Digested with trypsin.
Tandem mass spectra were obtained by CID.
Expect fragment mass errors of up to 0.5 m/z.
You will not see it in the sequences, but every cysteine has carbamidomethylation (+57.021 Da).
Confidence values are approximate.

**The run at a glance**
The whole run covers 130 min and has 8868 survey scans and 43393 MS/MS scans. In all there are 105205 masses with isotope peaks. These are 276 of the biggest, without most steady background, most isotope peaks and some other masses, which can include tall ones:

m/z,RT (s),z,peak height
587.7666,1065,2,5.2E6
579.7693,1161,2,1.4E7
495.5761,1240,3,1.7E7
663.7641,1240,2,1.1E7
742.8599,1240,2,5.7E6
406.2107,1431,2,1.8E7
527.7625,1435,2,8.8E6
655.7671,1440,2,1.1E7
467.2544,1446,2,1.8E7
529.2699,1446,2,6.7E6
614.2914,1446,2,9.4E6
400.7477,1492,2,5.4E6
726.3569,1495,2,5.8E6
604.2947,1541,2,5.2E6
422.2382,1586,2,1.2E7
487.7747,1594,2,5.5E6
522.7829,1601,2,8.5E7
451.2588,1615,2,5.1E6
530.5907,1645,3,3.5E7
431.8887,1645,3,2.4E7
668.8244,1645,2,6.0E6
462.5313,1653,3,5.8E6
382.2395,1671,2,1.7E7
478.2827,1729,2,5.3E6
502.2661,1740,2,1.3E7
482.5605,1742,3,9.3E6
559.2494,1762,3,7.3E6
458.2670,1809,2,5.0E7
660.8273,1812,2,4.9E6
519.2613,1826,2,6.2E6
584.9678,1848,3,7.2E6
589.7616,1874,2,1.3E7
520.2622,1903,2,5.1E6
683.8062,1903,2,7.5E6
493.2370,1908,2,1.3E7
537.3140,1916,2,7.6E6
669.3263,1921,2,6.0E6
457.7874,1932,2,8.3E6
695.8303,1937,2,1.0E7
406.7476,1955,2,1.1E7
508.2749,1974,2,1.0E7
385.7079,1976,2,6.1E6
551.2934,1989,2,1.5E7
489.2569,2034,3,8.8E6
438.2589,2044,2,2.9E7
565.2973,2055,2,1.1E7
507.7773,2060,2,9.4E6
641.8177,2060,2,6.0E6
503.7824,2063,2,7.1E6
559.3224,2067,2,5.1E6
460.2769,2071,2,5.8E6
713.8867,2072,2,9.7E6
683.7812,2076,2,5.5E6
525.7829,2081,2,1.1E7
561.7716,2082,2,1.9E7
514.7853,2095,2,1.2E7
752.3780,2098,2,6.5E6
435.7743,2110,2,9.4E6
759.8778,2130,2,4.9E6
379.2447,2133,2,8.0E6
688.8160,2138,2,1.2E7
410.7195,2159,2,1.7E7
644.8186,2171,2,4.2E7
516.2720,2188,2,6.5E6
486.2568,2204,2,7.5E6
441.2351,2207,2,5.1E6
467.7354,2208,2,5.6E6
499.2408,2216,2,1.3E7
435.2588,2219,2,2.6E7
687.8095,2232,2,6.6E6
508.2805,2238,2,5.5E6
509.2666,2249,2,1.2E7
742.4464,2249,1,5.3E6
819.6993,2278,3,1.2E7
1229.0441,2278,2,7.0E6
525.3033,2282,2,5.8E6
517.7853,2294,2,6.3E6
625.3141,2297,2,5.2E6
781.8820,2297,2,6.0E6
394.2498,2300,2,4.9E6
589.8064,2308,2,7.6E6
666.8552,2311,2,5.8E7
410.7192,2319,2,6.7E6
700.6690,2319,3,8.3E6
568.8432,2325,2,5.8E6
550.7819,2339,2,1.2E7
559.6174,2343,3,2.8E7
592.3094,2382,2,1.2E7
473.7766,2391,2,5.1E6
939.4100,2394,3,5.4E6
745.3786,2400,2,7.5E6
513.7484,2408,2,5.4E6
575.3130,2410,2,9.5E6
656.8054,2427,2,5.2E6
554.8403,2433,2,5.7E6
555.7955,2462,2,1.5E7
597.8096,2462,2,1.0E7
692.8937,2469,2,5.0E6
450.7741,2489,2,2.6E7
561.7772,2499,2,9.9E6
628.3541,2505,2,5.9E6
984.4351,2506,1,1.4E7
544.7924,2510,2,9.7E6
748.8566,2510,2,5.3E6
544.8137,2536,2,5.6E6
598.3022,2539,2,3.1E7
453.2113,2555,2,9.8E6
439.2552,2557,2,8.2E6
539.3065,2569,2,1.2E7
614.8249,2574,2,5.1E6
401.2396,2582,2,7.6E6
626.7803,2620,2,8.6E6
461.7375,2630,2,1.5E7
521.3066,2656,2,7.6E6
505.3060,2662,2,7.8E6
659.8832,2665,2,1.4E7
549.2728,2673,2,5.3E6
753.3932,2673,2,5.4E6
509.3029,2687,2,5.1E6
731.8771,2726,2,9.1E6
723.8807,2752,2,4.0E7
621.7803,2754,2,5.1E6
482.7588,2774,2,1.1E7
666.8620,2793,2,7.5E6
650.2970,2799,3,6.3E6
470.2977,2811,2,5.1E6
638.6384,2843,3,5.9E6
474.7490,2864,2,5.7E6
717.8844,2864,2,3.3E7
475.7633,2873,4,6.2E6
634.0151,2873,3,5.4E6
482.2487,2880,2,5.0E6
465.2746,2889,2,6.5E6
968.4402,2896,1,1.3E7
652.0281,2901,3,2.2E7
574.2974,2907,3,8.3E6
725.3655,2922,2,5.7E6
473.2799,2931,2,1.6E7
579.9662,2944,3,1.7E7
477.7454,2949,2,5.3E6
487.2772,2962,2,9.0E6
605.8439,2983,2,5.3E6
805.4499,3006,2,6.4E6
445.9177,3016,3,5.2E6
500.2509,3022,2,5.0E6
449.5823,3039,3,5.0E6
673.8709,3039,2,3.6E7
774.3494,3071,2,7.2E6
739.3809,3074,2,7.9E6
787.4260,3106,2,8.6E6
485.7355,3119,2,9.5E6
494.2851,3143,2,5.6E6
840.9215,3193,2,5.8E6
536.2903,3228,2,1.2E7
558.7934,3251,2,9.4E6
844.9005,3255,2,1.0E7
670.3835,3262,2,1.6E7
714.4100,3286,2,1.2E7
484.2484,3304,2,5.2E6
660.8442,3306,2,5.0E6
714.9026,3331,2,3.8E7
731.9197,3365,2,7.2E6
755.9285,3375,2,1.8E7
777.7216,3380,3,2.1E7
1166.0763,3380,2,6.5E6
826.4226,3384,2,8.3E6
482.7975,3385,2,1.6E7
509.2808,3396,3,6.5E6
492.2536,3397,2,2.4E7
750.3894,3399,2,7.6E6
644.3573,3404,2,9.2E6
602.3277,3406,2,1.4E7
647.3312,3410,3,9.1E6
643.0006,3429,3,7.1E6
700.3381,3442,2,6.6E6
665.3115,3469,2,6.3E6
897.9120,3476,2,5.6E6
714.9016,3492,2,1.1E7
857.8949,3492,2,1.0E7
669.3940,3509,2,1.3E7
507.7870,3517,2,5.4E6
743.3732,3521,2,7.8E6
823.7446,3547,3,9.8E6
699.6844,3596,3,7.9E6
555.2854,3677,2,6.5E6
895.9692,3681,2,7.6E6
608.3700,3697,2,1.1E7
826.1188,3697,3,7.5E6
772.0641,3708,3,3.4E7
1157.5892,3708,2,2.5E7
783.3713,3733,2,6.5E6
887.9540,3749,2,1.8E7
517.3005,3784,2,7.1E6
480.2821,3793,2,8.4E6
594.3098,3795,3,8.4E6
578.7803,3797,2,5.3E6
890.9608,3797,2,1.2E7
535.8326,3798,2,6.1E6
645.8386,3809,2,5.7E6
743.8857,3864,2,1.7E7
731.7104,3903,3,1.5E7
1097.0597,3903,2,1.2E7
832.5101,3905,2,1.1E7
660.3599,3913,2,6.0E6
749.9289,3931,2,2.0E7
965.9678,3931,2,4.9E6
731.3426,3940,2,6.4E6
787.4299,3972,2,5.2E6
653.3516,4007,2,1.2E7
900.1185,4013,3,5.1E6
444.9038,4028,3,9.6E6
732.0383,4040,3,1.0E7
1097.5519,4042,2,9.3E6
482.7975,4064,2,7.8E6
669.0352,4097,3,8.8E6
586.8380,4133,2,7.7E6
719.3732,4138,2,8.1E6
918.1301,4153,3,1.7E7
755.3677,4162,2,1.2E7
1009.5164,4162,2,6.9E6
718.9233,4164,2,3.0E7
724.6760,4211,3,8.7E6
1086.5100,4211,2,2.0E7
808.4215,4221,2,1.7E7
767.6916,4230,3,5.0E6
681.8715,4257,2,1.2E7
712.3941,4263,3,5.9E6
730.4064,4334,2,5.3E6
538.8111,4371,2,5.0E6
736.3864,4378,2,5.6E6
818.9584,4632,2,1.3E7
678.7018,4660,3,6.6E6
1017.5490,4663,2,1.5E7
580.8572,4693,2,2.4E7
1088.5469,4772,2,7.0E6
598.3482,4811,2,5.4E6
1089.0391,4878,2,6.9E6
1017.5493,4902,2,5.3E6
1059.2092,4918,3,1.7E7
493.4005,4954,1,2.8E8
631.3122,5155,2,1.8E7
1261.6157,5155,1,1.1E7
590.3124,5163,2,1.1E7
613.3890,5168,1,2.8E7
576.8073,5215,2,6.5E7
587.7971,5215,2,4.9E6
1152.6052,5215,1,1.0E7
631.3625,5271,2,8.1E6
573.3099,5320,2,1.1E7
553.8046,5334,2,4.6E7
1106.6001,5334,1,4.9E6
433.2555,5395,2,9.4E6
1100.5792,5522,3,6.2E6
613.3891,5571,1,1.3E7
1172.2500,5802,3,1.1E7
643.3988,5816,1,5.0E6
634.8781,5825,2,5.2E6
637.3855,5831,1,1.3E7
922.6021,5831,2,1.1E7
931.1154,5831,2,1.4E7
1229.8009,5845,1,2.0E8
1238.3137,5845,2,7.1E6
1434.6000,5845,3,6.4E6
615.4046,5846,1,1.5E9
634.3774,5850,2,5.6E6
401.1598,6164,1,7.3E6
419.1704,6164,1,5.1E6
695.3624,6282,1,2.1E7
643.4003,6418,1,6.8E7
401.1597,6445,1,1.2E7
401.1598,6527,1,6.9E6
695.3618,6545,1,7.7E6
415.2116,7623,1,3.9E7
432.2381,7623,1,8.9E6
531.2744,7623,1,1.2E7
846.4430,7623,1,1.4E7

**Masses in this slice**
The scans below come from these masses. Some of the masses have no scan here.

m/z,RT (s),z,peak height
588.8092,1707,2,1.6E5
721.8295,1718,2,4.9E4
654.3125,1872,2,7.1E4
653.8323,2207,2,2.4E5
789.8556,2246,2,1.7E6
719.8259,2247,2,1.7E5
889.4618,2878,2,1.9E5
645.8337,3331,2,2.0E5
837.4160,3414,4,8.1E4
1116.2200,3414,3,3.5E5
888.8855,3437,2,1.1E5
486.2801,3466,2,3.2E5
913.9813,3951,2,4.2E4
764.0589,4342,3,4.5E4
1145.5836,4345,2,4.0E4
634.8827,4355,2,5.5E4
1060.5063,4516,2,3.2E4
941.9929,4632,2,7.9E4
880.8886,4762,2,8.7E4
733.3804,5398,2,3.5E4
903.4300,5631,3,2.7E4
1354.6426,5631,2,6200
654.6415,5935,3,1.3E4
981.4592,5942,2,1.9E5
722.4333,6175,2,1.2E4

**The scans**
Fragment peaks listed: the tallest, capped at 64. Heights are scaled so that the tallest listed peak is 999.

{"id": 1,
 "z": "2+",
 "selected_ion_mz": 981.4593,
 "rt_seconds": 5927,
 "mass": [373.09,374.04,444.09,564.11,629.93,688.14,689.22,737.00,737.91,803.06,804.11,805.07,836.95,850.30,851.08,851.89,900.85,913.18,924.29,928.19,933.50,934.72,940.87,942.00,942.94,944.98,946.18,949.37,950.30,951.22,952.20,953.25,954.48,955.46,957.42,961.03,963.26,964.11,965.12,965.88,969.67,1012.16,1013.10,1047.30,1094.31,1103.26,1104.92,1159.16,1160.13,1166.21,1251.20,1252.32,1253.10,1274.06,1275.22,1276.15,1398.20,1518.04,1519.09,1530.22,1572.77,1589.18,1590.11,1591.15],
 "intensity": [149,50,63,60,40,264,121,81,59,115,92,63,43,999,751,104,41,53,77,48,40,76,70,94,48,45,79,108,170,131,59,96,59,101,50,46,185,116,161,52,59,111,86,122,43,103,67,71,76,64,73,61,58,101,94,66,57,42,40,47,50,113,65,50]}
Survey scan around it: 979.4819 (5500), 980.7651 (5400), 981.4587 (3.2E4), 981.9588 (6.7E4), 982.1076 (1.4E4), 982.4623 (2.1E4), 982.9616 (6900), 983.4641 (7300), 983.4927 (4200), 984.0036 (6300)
Call: DFPGFFSDVFDPFAPTR
How sure: 99%
Ion assignments:
| m/z | ion |
|---|---|
| 373.09 | y3 |
| 374.04 | y3 13C |
| 444.09 | y4 |
| 564.11 | b5 |
| 688.14 | y6 |
| 689.22 | y6 13C |
| 803.06 | y7 |
| 850.30 | y15++ |
| 913.18 | b8 |
| 950.30 | y8 |
| 951.22 | y8 13C |
| 1012.16 | b9 |
| 1013.10 | b9 13C |
| 1159.16 | b10 |

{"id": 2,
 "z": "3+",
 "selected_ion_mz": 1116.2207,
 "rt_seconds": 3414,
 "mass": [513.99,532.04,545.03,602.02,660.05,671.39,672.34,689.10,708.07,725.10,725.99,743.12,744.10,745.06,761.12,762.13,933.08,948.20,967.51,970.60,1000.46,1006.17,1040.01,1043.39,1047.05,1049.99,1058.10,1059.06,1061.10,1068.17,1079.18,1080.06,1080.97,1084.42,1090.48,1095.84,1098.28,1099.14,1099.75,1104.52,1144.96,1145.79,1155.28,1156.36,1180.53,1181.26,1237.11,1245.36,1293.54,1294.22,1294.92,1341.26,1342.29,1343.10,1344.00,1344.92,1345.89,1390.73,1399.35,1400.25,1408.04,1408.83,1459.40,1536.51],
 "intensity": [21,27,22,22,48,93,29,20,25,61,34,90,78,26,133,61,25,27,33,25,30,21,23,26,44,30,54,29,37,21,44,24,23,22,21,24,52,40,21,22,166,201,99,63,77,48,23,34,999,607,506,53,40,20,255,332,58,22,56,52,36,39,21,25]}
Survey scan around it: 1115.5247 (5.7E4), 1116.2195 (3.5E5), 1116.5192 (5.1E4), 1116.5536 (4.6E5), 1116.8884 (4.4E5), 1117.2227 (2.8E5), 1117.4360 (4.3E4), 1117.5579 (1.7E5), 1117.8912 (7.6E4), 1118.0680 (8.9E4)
Call: AEETTQTPEAPVPVEEVVVPEAEKPVAEDEK
How sure: 90%
Ion assignments:
| m/z | ion |
|---|---|
| 513.99 | b5-H2O |
| 532.04 | b5 |
| 660.05 | b6 |
| 671.39 | y12++ |
| 743.12 | b7-H2O |
| 761.12 | b7 |
| 762.13 | b7 13C |
| 1047.05 | y19++ |
| 1098.28 | y10-NH3 |
| 1099.14 | y10-NH3 13C |
| 1144.96 | y21++ |
| 1155.28 | b11 |
| 1156.36 | b11 13C |
| 1180.53 | y22++ |
| 1293.54 | y24++ |
| 1344.00 | y25++ |
| 1408.04 | y26++ |

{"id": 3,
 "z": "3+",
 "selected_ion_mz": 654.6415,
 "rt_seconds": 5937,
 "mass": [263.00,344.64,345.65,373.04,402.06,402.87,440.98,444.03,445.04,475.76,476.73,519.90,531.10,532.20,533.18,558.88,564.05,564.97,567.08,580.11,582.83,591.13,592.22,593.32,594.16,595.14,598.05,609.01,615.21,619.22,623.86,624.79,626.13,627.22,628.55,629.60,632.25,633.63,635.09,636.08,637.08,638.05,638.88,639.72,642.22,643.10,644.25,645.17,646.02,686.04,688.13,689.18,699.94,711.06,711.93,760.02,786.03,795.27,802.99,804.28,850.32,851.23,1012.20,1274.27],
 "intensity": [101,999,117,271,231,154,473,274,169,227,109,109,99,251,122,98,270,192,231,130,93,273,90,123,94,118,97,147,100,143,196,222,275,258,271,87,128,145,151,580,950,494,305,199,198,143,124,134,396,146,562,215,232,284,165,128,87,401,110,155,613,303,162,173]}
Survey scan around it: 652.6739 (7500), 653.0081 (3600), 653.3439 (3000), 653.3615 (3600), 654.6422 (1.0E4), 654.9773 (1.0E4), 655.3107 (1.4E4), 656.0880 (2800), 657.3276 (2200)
Same neutral mass as scan 1, at another charge and at about the same time. Shared peaks include that scan's b5, b9, y3, y4, y6 and y15++.
Call: DFPGFFSDVFDPFAPTR
How sure: 99%
Ion assignments:
| m/z | ion |
|---|---|
| 263.00 | b2 |
| 344.64 | y6++ |
| 373.04 | y3 |
| 402.06 | y7++ |
| 444.03 | y4 |
| 475.76 | y8++ |
| 564.05 | b5 |
| 580.11 | b10++ |
| 582.83 | y10++ |
| 591.13 | y5 |
| 592.22 | y5 13C |
| 626.13 | y11++ |
| 628.55 | b11-H2O++ |
| 686.04 | b12++ |
| 688.13 | y6 |
| 689.18 | y6 13C |
| 699.94 | y12++ |
| 711.06 | b6 |
| 711.93 | b6 13C |
| 795.27 | b14++ |
| 850.32 | y15++ |
| 1012.20 | b9 |
| 1274.27 | b11 |

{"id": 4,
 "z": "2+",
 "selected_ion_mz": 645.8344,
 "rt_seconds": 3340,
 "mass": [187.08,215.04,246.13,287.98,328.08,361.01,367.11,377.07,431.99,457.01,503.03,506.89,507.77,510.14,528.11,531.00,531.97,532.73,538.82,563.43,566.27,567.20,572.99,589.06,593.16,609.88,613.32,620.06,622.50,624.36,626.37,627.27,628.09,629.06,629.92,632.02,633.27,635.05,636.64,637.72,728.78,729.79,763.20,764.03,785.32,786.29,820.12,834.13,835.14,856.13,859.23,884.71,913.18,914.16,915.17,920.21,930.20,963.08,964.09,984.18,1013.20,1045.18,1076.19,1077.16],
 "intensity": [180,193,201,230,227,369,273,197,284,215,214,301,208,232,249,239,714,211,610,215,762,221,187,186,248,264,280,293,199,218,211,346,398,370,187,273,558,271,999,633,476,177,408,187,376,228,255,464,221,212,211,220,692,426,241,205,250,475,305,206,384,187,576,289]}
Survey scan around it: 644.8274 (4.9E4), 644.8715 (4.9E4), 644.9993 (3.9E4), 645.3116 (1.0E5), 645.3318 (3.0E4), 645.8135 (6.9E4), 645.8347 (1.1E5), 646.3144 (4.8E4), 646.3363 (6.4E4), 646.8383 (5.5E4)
Call: TLIEAMEAADVK
How sure: 99%
Ion assignments:
| m/z | ion |
|---|---|
| 187.08 | a2 |
| 215.04 | b2 |
| 246.13 | y2 |
| 328.08 | b3 |
| 361.01 | y3 |
| 431.99 | y4 |
| 457.01 | b4 |
| 503.03 | y5 |
| 510.14 | b5-H2O |
| 528.11 | b5 |
| 538.82 | y10++ |
| 632.02 | y6 |
| 636.64 | prec-H2O++ |
| 763.20 | y7 |
| 764.03 | y7 13C |
| 834.13 | y8 |
| 835.14 | y8 13C |
| 859.23 | b8 |
| 930.20 | b9 |
| 963.08 | y9 |
| 964.09 | y9 13C |
| 1045.18 | b10 |
| 1076.19 | y10 |
| 1077.16 | y10 13C |

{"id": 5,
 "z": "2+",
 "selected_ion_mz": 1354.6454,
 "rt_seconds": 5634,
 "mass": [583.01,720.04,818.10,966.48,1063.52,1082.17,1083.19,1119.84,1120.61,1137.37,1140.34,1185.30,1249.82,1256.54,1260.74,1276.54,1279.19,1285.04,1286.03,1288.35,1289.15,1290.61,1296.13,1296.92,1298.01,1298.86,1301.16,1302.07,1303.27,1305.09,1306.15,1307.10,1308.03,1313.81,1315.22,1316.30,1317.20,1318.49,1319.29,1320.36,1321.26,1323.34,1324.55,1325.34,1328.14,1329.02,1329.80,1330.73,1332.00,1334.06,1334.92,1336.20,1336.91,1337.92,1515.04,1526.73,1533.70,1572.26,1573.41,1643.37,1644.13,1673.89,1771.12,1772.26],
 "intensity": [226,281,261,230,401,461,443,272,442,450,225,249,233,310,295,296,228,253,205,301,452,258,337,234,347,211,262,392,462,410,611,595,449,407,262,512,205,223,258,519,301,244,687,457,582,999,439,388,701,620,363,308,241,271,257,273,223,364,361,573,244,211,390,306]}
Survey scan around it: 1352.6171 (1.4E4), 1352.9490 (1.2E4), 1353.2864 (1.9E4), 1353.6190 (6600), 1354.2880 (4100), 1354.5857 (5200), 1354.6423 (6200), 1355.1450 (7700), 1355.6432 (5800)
Call: NPEEIPWAEAGADFVVESTGVFTDK
How sure: 90%
Ion assignments:
| m/z | ion |
|---|---|
| 583.01 | b5 |
| 1063.52 | y20++ |
| 1119.84 | y21++ |
| 1137.37 | b10 |

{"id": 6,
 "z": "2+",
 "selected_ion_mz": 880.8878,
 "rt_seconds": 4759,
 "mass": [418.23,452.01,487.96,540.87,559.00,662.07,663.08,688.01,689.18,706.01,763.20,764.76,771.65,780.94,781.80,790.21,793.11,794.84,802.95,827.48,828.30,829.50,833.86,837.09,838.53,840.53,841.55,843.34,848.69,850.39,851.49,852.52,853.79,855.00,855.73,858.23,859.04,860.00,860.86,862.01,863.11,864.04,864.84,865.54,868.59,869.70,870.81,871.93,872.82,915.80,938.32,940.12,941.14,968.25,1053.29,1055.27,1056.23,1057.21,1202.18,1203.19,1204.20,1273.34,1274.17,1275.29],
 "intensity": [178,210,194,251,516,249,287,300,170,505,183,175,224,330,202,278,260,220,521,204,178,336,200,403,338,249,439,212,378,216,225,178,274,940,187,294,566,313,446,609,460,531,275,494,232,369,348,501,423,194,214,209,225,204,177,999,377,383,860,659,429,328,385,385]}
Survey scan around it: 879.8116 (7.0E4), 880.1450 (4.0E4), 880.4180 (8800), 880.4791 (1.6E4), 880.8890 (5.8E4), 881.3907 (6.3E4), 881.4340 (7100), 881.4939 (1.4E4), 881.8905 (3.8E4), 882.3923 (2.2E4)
Call: AETDAAFDFMEDALSK
How sure: 99%
Ion assignments:
| m/z | ion |
|---|---|
| 418.23 | y4 |
| 487.96 | b5 |
| 540.87 | b6-H2O |
| 559.00 | b6 |
| 662.07 | y6 |
| 688.01 | b7-H2O |
| 689.18 | b7-H2O 13C |
| 706.01 | b7 |
| 780.94 | y14++ |
| 793.11 | y7 |
| 871.93 | prec-H2O++ |
| 940.12 | y8 |
| 968.25 | b9 |
| 1055.27 | y9 |
| 1056.23 | y9 13C |
| 1202.18 | y10 |
| 1203.19 | y10 13C |
| 1273.34 | y11 |

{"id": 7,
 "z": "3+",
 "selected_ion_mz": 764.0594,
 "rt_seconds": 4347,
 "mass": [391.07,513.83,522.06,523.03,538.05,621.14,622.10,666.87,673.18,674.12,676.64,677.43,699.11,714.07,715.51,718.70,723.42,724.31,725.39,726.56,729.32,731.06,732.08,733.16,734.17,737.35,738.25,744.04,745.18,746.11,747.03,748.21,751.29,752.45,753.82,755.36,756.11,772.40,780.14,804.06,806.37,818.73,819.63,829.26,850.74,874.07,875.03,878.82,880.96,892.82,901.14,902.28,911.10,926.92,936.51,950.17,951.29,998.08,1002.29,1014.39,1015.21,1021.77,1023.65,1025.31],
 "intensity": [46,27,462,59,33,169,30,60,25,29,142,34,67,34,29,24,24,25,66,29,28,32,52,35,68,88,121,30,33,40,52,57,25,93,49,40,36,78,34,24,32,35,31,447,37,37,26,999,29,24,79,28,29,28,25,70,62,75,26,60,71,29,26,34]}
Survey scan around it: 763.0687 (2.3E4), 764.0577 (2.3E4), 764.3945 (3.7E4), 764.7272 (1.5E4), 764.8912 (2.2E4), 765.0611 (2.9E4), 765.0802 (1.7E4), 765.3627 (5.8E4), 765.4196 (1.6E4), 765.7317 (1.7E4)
Call: VYPEGSNEAVEIGAGDLVVFPK
How sure: 90%
Ion assignments:
| m/z | ion |
|---|---|
| 737.35 | b15++ |
| 829.26 | y16++ |

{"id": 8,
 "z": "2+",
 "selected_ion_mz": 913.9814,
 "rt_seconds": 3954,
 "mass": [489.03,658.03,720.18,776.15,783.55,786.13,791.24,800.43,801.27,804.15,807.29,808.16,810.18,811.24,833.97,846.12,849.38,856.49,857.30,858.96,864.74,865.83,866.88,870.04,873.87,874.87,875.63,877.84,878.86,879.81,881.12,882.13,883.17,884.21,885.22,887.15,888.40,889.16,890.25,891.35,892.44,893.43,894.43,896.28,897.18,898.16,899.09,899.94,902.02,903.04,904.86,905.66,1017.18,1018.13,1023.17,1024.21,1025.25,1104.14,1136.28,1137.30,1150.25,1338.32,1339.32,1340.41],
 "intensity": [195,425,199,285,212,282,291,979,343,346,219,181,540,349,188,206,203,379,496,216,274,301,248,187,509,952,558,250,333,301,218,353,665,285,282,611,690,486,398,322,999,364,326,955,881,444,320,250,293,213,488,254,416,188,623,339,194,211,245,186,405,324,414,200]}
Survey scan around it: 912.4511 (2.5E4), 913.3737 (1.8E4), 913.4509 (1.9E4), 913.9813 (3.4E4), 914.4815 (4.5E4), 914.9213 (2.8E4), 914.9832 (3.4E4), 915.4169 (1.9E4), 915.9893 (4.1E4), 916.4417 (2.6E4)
Call: DPYITTLNVSQAYTLK
How sure: 90%
Ion assignments:
| m/z | ion |
|---|---|
| 489.03 | b4 |
| 776.15 | a7 |
| 786.13 | b7-H2O |
| 804.15 | b7 |
| 810.18 | y7 |
| 811.24 | y7 13C |
| 856.49 | y15++ |
| 904.86 | prec-H2O++ |
| 1017.18 | b9 |
| 1018.13 | b9 13C |
| 1023.17 | y9 |
| 1024.21 | y9 13C |
| 1104.14 | b10 |
| 1136.28 | y10 |
| 1137.30 | y10 13C |
| 1338.32 | y12 |

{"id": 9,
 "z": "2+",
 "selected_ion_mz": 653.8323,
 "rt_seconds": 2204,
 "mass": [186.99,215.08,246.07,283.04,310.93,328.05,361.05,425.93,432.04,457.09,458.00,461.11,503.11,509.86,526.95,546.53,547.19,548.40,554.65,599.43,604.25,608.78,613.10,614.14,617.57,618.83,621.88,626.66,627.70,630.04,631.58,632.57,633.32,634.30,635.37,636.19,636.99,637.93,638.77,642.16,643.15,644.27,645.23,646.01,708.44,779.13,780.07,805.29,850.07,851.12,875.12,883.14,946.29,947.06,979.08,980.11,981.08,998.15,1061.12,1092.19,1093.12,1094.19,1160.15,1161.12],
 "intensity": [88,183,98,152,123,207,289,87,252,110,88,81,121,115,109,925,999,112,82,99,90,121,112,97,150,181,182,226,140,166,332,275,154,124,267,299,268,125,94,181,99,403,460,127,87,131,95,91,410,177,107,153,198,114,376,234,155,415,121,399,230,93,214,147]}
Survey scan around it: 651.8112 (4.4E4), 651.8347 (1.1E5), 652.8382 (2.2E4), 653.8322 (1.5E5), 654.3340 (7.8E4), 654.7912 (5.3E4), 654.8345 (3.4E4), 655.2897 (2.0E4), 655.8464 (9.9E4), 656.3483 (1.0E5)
Compared with scan 4, this peptide measures about 16.00 Da heavier. Shared peaks include scan 4's b2, b3, b4, y2, y3, y4 and y5. Shifted by that mass: that scan's b8 to 875.12, b9 to 946.29, b10 to 1061.12, y7 to 779.13, y8 to 850.07.
Call: TLIEAM(+15.99)EAADVK
How sure: 99%
Ion assignments:
| m/z | ion |
|---|---|
| 186.99 | a2 |
| 215.08 | b2 |
| 246.07 | y2 |
| 328.05 | b3 |
| 361.05 | y3 |
| 432.04 | y4 |
| 457.09 | b4 |
| 503.11 | y5 |
| 547.19 | y10++ |
| 779.13 | y7 |
| 850.07 | y8 |
| 851.12 | y8 13C |
| 875.12 | b8 |
| 946.29 | b9 |
| 979.08 | y9 |
| 980.11 | y9 13C |
| 1061.12 | b10 |
| 1092.19 | y10 |
| 1093.12 | y10 13C |

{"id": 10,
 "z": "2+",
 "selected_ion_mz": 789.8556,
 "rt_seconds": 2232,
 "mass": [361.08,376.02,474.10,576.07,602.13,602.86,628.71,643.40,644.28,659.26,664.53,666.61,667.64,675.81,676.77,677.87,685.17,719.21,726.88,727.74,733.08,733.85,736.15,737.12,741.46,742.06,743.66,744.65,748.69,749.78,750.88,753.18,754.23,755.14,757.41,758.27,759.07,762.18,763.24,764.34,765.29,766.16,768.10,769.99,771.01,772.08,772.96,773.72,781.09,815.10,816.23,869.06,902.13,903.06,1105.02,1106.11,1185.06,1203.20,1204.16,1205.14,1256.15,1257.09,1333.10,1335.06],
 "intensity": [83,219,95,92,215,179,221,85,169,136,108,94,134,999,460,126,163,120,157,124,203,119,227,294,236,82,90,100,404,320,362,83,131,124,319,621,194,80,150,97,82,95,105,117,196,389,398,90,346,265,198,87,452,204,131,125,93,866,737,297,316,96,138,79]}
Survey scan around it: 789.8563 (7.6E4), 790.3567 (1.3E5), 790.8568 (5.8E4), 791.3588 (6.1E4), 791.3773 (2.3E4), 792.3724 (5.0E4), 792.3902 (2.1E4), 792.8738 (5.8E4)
Call: IDM(+15.99)PGM(+15.99)SPEDLDVK
How sure: 99%
Ion assignments:
| m/z | ion |
|---|---|
| 361.08 | y3 |
| 376.02 | b3 |
| 474.10 | y4 |
| 602.13 | y11++ |
| 675.81 | y12++ |
| 733.08 | y13++ |
| 815.10 | y7 |
| 902.13 | y8 |
| 903.06 | y8 13C |
| 1105.02 | b10 |
| 1203.20 | y11 |
| 1204.16 | y11 13C |
| 1333.10 | b12 |

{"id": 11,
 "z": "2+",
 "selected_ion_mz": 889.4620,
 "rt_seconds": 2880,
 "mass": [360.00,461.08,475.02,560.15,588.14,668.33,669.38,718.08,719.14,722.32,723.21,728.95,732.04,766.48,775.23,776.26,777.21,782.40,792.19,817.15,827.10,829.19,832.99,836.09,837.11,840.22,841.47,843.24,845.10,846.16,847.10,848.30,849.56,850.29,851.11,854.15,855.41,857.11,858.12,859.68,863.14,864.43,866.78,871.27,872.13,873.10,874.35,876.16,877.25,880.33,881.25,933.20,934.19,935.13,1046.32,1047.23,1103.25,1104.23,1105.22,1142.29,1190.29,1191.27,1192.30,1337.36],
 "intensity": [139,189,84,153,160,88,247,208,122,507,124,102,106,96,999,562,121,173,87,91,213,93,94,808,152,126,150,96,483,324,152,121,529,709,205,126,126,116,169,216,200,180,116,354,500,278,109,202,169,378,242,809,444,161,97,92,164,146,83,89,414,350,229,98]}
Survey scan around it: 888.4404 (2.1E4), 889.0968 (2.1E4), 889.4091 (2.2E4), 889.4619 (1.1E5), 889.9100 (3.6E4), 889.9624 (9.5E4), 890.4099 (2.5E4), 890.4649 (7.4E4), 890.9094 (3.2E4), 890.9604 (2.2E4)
Call: IDM(+15.99)LVSGIGTGGTVTGAGR
How sure: 99%
Ion assignments:
| m/z | ion |
|---|---|
| 360.00 | y4 |
| 461.08 | y5 |
| 560.15 | y6 |
| 588.14 | b5 |
| 718.08 | y8 |
| 719.14 | y8 13C |
| 732.04 | b7 |
| 775.23 | y9 |
| 776.26 | y9 13C |
| 817.15 | a8 |
| 827.10 | b8-H2O |
| 845.10 | b8 |
| 846.16 | b8 13C |
| 876.16 | y10 |
| 880.33 | prec-H2O++ |
| 933.20 | y11 |
| 934.19 | y11 13C |
| 1046.32 | y12 |
| 1103.25 | y13 |
| 1190.29 | y14 |
| 1191.27 | y14 13C |

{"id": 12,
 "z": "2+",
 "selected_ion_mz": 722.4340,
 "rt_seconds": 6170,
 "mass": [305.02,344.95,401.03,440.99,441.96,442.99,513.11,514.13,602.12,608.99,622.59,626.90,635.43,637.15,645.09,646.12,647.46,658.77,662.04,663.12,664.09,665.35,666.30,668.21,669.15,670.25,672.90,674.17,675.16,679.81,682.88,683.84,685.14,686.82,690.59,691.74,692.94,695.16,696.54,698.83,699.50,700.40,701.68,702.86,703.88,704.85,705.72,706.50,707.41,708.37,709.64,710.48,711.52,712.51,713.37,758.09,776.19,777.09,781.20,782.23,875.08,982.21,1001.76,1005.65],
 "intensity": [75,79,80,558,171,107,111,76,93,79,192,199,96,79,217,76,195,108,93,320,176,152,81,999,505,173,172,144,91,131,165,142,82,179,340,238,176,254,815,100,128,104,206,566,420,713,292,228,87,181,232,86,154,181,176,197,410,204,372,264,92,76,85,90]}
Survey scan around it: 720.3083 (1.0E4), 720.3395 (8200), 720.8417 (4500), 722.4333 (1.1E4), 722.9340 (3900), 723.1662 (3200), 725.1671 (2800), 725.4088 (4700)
Call: SLFDSLLPLILGR
How sure: 90%
Ion assignments:
| m/z | ion |
|---|---|
| 344.95 | y3 |
| 645.09 | b6-H2O |
| 646.12 | b6-H2O 13C |
| 663.12 | b6 |
| 664.09 | b6 13C |
| 668.21 | y6 |
| 669.15 | y6 13C |
| 776.19 | b7 |
| 777.09 | b7 13C |
| 781.20 | y7 |

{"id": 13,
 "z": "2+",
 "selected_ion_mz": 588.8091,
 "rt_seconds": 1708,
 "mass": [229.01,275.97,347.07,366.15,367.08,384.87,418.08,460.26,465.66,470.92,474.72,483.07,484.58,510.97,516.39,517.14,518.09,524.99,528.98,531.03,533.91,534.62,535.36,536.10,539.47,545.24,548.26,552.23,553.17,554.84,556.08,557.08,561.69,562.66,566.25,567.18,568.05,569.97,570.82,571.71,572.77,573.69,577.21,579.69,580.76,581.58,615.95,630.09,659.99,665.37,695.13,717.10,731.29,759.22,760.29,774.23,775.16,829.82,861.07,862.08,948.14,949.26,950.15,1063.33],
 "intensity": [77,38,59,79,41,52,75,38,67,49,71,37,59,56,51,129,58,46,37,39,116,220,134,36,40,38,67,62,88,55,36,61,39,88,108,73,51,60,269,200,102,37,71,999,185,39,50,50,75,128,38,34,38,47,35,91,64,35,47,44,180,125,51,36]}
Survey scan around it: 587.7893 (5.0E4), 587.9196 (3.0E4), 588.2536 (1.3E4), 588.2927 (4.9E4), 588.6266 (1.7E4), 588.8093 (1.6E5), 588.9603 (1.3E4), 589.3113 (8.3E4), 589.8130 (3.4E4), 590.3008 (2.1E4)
Call: IDSSGSIVAAEK
How sure: 99%
Ion assignments:
| m/z | ion |
|---|---|
| 229.01 | b2 |
| 275.97 | y2 |
| 347.07 | y3 |
| 418.08 | y4 |
| 517.14 | y5 |
| 518.09 | y5 13C |
| 528.98 | b6-H2O |
| 579.69 | prec-H2O++ |
| 759.22 | b8 |
| 774.23 | y8 |
| 1063.33 | y11 |

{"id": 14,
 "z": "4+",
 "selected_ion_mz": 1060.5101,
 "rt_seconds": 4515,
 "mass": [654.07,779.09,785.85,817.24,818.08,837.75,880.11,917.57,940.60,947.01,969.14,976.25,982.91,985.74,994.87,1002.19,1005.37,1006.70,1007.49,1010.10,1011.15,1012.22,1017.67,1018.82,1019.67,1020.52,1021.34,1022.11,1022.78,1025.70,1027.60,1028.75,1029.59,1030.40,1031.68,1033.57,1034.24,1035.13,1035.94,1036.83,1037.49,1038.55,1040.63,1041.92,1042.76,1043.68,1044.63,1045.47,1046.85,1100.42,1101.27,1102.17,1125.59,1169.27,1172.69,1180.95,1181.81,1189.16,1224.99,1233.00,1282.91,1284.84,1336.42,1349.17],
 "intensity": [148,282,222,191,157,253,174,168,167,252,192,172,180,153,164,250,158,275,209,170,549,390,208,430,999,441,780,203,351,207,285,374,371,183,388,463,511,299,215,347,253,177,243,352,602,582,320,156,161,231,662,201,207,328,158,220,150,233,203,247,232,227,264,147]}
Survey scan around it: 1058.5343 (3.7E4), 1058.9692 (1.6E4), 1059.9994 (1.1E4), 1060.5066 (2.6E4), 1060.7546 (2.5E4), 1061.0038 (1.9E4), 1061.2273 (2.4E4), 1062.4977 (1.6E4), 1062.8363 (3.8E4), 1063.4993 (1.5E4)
Call: M(+15.99)TFEEPEPGVTIVNLVQSNVPEEDRYGNETVVENTER isolated at M+2
How sure: 40%
Alternatives: MTFEEPEP(+15.99)GVTIVNLVQSNVPEEDRYGNETVVENTER isolated at M+2 5%
Same sequence; the site is what is uncertain.
Ion assignments, taking the likeliest candidate:
| m/z | ion |
|---|---|
| 654.07 | b5 |
| 1034.24 | b9 |
| 1035.13 | b9 13C |
| 1042.76 | b19-H2O++ |
| 1101.27 | b20++ |
| 1125.59 | y19++ |
| 1169.27 | y20++ |
| 1233.00 | y21++ |
| 1282.91 | y22++ |
| 1336.42 | b24++ |

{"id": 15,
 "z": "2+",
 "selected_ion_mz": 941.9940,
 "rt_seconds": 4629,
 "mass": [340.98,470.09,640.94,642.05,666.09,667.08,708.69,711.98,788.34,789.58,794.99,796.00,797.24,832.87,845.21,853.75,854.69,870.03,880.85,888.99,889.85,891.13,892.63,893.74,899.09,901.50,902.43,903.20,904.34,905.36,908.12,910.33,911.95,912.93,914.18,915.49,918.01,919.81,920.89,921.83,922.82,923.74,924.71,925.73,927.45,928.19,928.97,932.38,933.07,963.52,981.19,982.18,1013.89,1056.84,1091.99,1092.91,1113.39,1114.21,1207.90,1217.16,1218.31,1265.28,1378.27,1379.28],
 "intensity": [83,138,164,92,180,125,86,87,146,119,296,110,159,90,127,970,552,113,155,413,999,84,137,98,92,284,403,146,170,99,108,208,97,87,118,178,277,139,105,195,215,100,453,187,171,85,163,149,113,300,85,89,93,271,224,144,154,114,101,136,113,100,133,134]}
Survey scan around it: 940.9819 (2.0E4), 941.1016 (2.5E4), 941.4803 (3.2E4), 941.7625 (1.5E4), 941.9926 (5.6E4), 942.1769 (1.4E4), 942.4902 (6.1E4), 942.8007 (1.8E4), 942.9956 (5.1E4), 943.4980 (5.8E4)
Call: LINEPVEGEGNLLSQLAS
How sure: 75%
Ion assignments:
| m/z | ion |
|---|---|
| 340.98 | b3 |
| 470.09 | b4 |
| 666.09 | b6 |
| 845.21 | y8 |
| 902.43 | y9 |
| 933.07 | prec-H2O++ |
| 981.19 | b9 |
| 1265.28 | b12 |

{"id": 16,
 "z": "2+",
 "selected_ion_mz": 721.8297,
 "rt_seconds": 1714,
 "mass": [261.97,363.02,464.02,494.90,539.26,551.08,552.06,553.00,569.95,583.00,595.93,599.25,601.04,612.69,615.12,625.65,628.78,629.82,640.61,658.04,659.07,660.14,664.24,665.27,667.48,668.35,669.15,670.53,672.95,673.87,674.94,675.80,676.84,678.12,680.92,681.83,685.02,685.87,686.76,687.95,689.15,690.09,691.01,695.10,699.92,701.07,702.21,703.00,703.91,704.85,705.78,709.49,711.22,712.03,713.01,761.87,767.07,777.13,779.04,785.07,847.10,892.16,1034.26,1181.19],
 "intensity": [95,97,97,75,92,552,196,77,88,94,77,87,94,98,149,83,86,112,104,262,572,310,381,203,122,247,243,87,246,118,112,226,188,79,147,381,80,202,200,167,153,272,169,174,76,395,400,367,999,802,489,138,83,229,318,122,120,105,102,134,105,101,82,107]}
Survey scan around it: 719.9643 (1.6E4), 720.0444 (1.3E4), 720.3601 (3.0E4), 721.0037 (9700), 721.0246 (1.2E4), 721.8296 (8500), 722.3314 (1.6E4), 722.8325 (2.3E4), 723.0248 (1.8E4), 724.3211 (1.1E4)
Call: NM(+15.99)M(+15.99)EQIISTTDK
How sure: 90%
Ion assignments:
| m/z | ion |
|---|---|
| 261.97 | b2 or y2 |
| 363.02 | y3 |
| 464.02 | y4 |
| 551.08 | y5 |
| 552.06 | y5 13C |
| 664.24 | y6 |
| 665.27 | y6 13C |
| 713.01 | prec-H2O++ |

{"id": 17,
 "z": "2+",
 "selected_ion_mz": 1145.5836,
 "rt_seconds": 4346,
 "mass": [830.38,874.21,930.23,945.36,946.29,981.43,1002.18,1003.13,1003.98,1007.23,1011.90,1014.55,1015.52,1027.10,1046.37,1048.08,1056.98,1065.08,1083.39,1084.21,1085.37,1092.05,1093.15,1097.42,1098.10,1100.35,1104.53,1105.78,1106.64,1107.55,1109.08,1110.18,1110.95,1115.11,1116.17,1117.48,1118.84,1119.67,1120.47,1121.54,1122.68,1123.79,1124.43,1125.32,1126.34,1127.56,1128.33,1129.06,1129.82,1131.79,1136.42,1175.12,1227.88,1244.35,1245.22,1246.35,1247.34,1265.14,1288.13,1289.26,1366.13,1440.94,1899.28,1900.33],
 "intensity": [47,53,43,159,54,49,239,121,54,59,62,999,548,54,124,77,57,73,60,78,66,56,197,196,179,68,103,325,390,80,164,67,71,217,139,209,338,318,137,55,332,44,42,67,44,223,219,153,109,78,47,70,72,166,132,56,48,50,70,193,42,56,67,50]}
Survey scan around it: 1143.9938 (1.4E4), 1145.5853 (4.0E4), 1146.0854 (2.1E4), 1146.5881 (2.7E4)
Call: VYPEGSNEAVEIGAGDLVVFPK
How sure: 90%
Ion assignments:
| m/z | ion |
|---|---|
| 874.21 | y8 |
| 930.23 | b9-NH3 |
| 945.36 | y9 |
| 946.29 | y9 13C |
| 1002.18 | y10 |
| 1003.13 | y10 13C |
| 1014.55 | y20++ |
| 1046.37 | b10 |
| 1097.42 | y11-H2O |
| 1136.42 | prec-H2O++ |
| 1175.12 | b11 |
| 1244.35 | y12 |
| 1245.22 | y12 13C |

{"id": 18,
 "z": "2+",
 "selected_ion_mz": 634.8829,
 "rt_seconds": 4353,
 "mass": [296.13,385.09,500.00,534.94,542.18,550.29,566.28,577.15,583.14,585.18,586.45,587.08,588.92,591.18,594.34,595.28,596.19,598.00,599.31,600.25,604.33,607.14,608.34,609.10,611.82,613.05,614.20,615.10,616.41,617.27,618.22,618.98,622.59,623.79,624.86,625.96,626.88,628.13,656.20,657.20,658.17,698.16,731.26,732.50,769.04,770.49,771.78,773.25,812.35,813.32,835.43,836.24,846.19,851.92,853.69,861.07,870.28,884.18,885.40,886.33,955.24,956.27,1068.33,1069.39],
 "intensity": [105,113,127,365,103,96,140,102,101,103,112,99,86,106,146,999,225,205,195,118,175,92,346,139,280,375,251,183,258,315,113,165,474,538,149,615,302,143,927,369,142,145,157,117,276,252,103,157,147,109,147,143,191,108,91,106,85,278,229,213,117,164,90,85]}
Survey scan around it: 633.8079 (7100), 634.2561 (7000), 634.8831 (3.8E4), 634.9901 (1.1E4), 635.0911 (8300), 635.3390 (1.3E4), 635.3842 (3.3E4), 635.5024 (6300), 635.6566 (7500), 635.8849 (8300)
Call: VTIADLPSILAR
How sure: 99%
Ion assignments:
| m/z | ion |
|---|---|
| 385.09 | b4 |
| 500.00 | b5 |
| 534.94 | y10++ |
| 585.18 | y11++ or a6 |
| 613.05 | b6 |
| 625.96 | prec-H2O++ |
| 656.20 | y6 |
| 657.20 | y6 13C |
| 884.18 | y8 |
| 955.24 | y9 |
| 1068.33 | y10 |

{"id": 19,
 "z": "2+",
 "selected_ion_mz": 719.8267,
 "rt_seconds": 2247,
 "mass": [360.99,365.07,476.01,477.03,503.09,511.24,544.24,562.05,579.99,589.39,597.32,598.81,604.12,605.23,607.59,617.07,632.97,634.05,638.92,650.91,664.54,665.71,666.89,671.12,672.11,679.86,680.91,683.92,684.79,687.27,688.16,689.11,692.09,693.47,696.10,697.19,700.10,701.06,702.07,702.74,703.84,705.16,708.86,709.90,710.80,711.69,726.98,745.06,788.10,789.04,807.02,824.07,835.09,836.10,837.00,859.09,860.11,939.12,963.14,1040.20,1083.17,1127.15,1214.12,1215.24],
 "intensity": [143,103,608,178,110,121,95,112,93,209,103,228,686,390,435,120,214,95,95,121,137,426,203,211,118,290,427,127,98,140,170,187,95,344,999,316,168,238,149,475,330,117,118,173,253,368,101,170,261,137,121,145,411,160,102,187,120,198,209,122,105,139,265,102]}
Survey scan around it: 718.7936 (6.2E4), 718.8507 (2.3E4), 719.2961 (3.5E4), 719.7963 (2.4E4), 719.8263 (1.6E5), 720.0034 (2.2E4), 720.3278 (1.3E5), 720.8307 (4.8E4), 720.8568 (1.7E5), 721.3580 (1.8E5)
Call: SSEFEAAIQN(+0.98)GER
How sure: 95%
Ion assignments:
| m/z | ion |
|---|---|
| 360.99 | y3 |
| 476.01 | y4 |
| 477.03 | y4 13C |
| 562.05 | b5-H2O |
| 579.99 | b5 |
| 604.12 | y5 |
| 650.91 | b6 |
| 700.10 | y6-NH3 |
| 710.80 | prec-H2O++ |
| 788.10 | y7 |
| 789.04 | y7 13C |
| 835.09 | b8 |
| 836.10 | b8 13C |
| 859.09 | y8 |
| 860.11 | y8 13C |
| 963.14 | b9 |

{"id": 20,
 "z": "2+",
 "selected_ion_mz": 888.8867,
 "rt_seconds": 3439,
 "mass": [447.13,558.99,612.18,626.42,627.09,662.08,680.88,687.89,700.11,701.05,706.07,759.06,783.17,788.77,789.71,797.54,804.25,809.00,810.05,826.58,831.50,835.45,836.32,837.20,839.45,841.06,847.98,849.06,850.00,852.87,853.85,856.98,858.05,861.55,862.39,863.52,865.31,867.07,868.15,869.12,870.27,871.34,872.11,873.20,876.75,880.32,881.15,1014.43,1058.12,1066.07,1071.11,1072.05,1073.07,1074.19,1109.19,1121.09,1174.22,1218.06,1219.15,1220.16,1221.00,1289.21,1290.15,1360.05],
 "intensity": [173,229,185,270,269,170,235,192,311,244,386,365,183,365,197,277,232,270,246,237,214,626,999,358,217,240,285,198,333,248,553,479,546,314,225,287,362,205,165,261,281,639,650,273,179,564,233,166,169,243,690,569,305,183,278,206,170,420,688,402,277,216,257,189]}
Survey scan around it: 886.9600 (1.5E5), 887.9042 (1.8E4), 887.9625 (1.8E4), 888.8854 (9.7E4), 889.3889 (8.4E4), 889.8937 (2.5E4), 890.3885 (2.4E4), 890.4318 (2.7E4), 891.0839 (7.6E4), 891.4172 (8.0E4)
Against scan 6, this peptide measures about 16.00 Da heavier. Recurring here: that scan's b6, b7 and y6. Moved by the same mass, divided by the ion's charge: that scan's y7 to 809.00, y9 to 1071.11, y10 to 1218.06, y11 to 1289.21, y14++ to 788.77.
Call: AETDAAFDFM(+15.99)EDALSK
How sure: 99%
Ion assignments:
| m/z | ion |
|---|---|
| 558.99 | b6 |
| 662.08 | y6 |
| 680.88 | y12++ |
| 687.89 | b7-H2O |
| 706.07 | b7 |
| 788.77 | y14++ |
| 809.00 | y7 |
| 1071.11 | y9 |
| 1072.05 | y9 13C |
| 1218.06 | y10 |
| 1289.21 | y11 |

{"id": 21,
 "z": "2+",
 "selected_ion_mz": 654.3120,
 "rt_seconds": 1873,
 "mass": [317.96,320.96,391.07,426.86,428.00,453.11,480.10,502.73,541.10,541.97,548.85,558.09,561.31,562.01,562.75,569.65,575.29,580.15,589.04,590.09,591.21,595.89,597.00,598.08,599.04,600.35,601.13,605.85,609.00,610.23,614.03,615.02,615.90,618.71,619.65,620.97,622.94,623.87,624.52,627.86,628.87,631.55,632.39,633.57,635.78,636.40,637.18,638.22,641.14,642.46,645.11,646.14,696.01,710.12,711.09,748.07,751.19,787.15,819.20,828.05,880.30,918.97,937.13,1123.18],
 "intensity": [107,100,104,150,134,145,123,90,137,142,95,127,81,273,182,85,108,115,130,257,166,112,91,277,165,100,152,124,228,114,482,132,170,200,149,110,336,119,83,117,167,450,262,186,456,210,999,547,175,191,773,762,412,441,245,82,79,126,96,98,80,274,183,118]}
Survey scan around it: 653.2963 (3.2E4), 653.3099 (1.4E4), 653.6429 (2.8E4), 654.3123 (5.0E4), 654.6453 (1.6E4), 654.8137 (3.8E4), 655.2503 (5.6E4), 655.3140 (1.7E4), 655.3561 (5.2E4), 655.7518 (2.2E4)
Call: ALADGGITEDAM(+15.99)K
How sure: 99%
Ion assignments:
| m/z | ion |
|---|---|
| 480.10 | y4 |
| 562.01 | y11++ |
| 580.15 | b7-H2O |
| 598.08 | b7 |
| 609.00 | y5 |
| 618.71 | y12++ |
| 645.11 | prec-H2O++ |
| 710.12 | y6 |
| 711.09 | y6 13C |
| 828.05 | b9 |
| 880.30 | y8 |
| 937.13 | y9 |
| 1123.18 | y11 |

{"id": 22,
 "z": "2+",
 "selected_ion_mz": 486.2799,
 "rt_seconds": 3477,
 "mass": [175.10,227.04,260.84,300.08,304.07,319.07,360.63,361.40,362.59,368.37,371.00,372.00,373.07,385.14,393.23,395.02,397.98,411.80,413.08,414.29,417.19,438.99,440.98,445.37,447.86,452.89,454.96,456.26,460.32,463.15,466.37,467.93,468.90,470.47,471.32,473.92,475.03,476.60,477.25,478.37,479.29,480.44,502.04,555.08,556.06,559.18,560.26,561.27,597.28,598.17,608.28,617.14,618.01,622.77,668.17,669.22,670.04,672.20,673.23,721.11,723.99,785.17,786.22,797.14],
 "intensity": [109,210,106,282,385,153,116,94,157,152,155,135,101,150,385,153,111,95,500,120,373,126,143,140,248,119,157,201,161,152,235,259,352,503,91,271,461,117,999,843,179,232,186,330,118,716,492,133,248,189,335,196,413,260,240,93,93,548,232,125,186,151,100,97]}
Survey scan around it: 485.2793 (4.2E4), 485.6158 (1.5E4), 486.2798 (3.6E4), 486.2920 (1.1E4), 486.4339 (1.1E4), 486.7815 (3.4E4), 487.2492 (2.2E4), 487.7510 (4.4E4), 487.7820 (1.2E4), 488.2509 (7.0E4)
Call: ADILAALER
How sure: 98%
Ion assignments:
| m/z | ion |
|---|---|
| 175.10 | y1 |
| 300.08 | b3 |
| 304.07 | y2 |
| 393.23 | y7++ |
| 395.02 | b4-H2O |
| 413.08 | b4 |
| 417.19 | y3 |
| 477.25 | prec-H2O++ |
| 555.08 | b6 |
| 556.06 | b6 13C |
| 559.18 | y5 |
| 668.17 | b7 |
| 669.22 | b7 13C |
| 672.20 | y6 |
| 673.23 | y6 13C |
| 785.17 | y7 |
| 786.22 | y7 13C |

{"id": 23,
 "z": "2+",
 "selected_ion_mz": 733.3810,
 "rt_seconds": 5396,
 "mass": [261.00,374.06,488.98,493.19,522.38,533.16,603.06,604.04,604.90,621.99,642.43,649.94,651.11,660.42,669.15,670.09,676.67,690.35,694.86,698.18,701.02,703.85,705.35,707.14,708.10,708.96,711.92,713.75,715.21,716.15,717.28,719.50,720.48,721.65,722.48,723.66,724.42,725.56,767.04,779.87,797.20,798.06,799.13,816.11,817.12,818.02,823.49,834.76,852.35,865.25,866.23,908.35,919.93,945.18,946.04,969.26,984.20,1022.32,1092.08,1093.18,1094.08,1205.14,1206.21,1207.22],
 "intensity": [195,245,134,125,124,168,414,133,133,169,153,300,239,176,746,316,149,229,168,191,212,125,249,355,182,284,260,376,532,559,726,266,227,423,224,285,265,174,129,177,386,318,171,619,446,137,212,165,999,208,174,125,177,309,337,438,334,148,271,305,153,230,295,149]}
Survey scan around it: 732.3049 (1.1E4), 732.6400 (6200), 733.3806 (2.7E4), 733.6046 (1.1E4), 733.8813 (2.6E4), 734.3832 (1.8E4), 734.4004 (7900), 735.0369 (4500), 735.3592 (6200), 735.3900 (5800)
Call: IFLFEFPFYSR
How sure: 99%
Ion assignments:
| m/z | ion |
|---|---|
| 261.00 | b2 |
| 374.06 | b3 |
| 493.19 | a4 |
| 603.06 | y9++ |
| 649.94 | b5 |
| 669.15 | y5 |
| 670.09 | y5 13C |
| 676.67 | y10++ |
| 797.20 | b6 |
| 816.11 | y6 |
| 945.18 | y7 |
| 1092.08 | y8 |

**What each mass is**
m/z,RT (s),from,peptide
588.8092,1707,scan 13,IDSSGSIVAAEK
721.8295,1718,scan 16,NM(+15.99)M(+15.99)EQIISTTDK
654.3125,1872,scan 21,ALADGGITEDAM(+15.99)K
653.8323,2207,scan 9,TLIEAM(+15.99)EAADVK
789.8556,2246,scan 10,IDM(+15.99)PGM(+15.99)SPEDLDVK
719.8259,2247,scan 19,SSEFEAAIQN(+0.98)GER
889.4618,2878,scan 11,IDM(+15.99)LVSGIGTGGTVTGAGR
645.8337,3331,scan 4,TLIEAMEAADVK
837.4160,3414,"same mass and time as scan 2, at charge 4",AEETTQTPEAPVPVEEVVVPEAEKPVAEDEK
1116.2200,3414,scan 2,AEETTQTPEAPVPVEEVVVPEAEKPVAEDEK
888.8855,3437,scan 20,AETDAAFDFM(+15.99)EDALSK
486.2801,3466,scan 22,ADILAALER
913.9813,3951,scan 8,DPYITTLNVSQAYTLK
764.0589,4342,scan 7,VYPEGSNEAVEIGAGDLVVFPK
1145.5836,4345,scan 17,VYPEGSNEAVEIGAGDLVVFPK
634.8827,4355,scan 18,VTIADLPSILAR
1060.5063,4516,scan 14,M(+15.99)TFEEPEPGVTIVNLVQSNVPEEDRYGNETVVENTER isolated at M+2 (only a guess)
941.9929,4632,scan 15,LINEPVEGEGNLLSQLAS (uncertain)
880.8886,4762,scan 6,AETDAAFDFMEDALSK
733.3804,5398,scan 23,IFLFEFPFYSR
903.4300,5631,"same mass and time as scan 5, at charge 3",NPEEIPWAEAGADFVVESTGVFTDK
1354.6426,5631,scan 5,NPEEIPWAEAGADFVVESTGVFTDK
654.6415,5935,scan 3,DFPGFFSDVFDPFAPTR
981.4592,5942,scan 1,DFPGFFSDVFDPFAPTR
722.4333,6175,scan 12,SLFDSLLPLILGR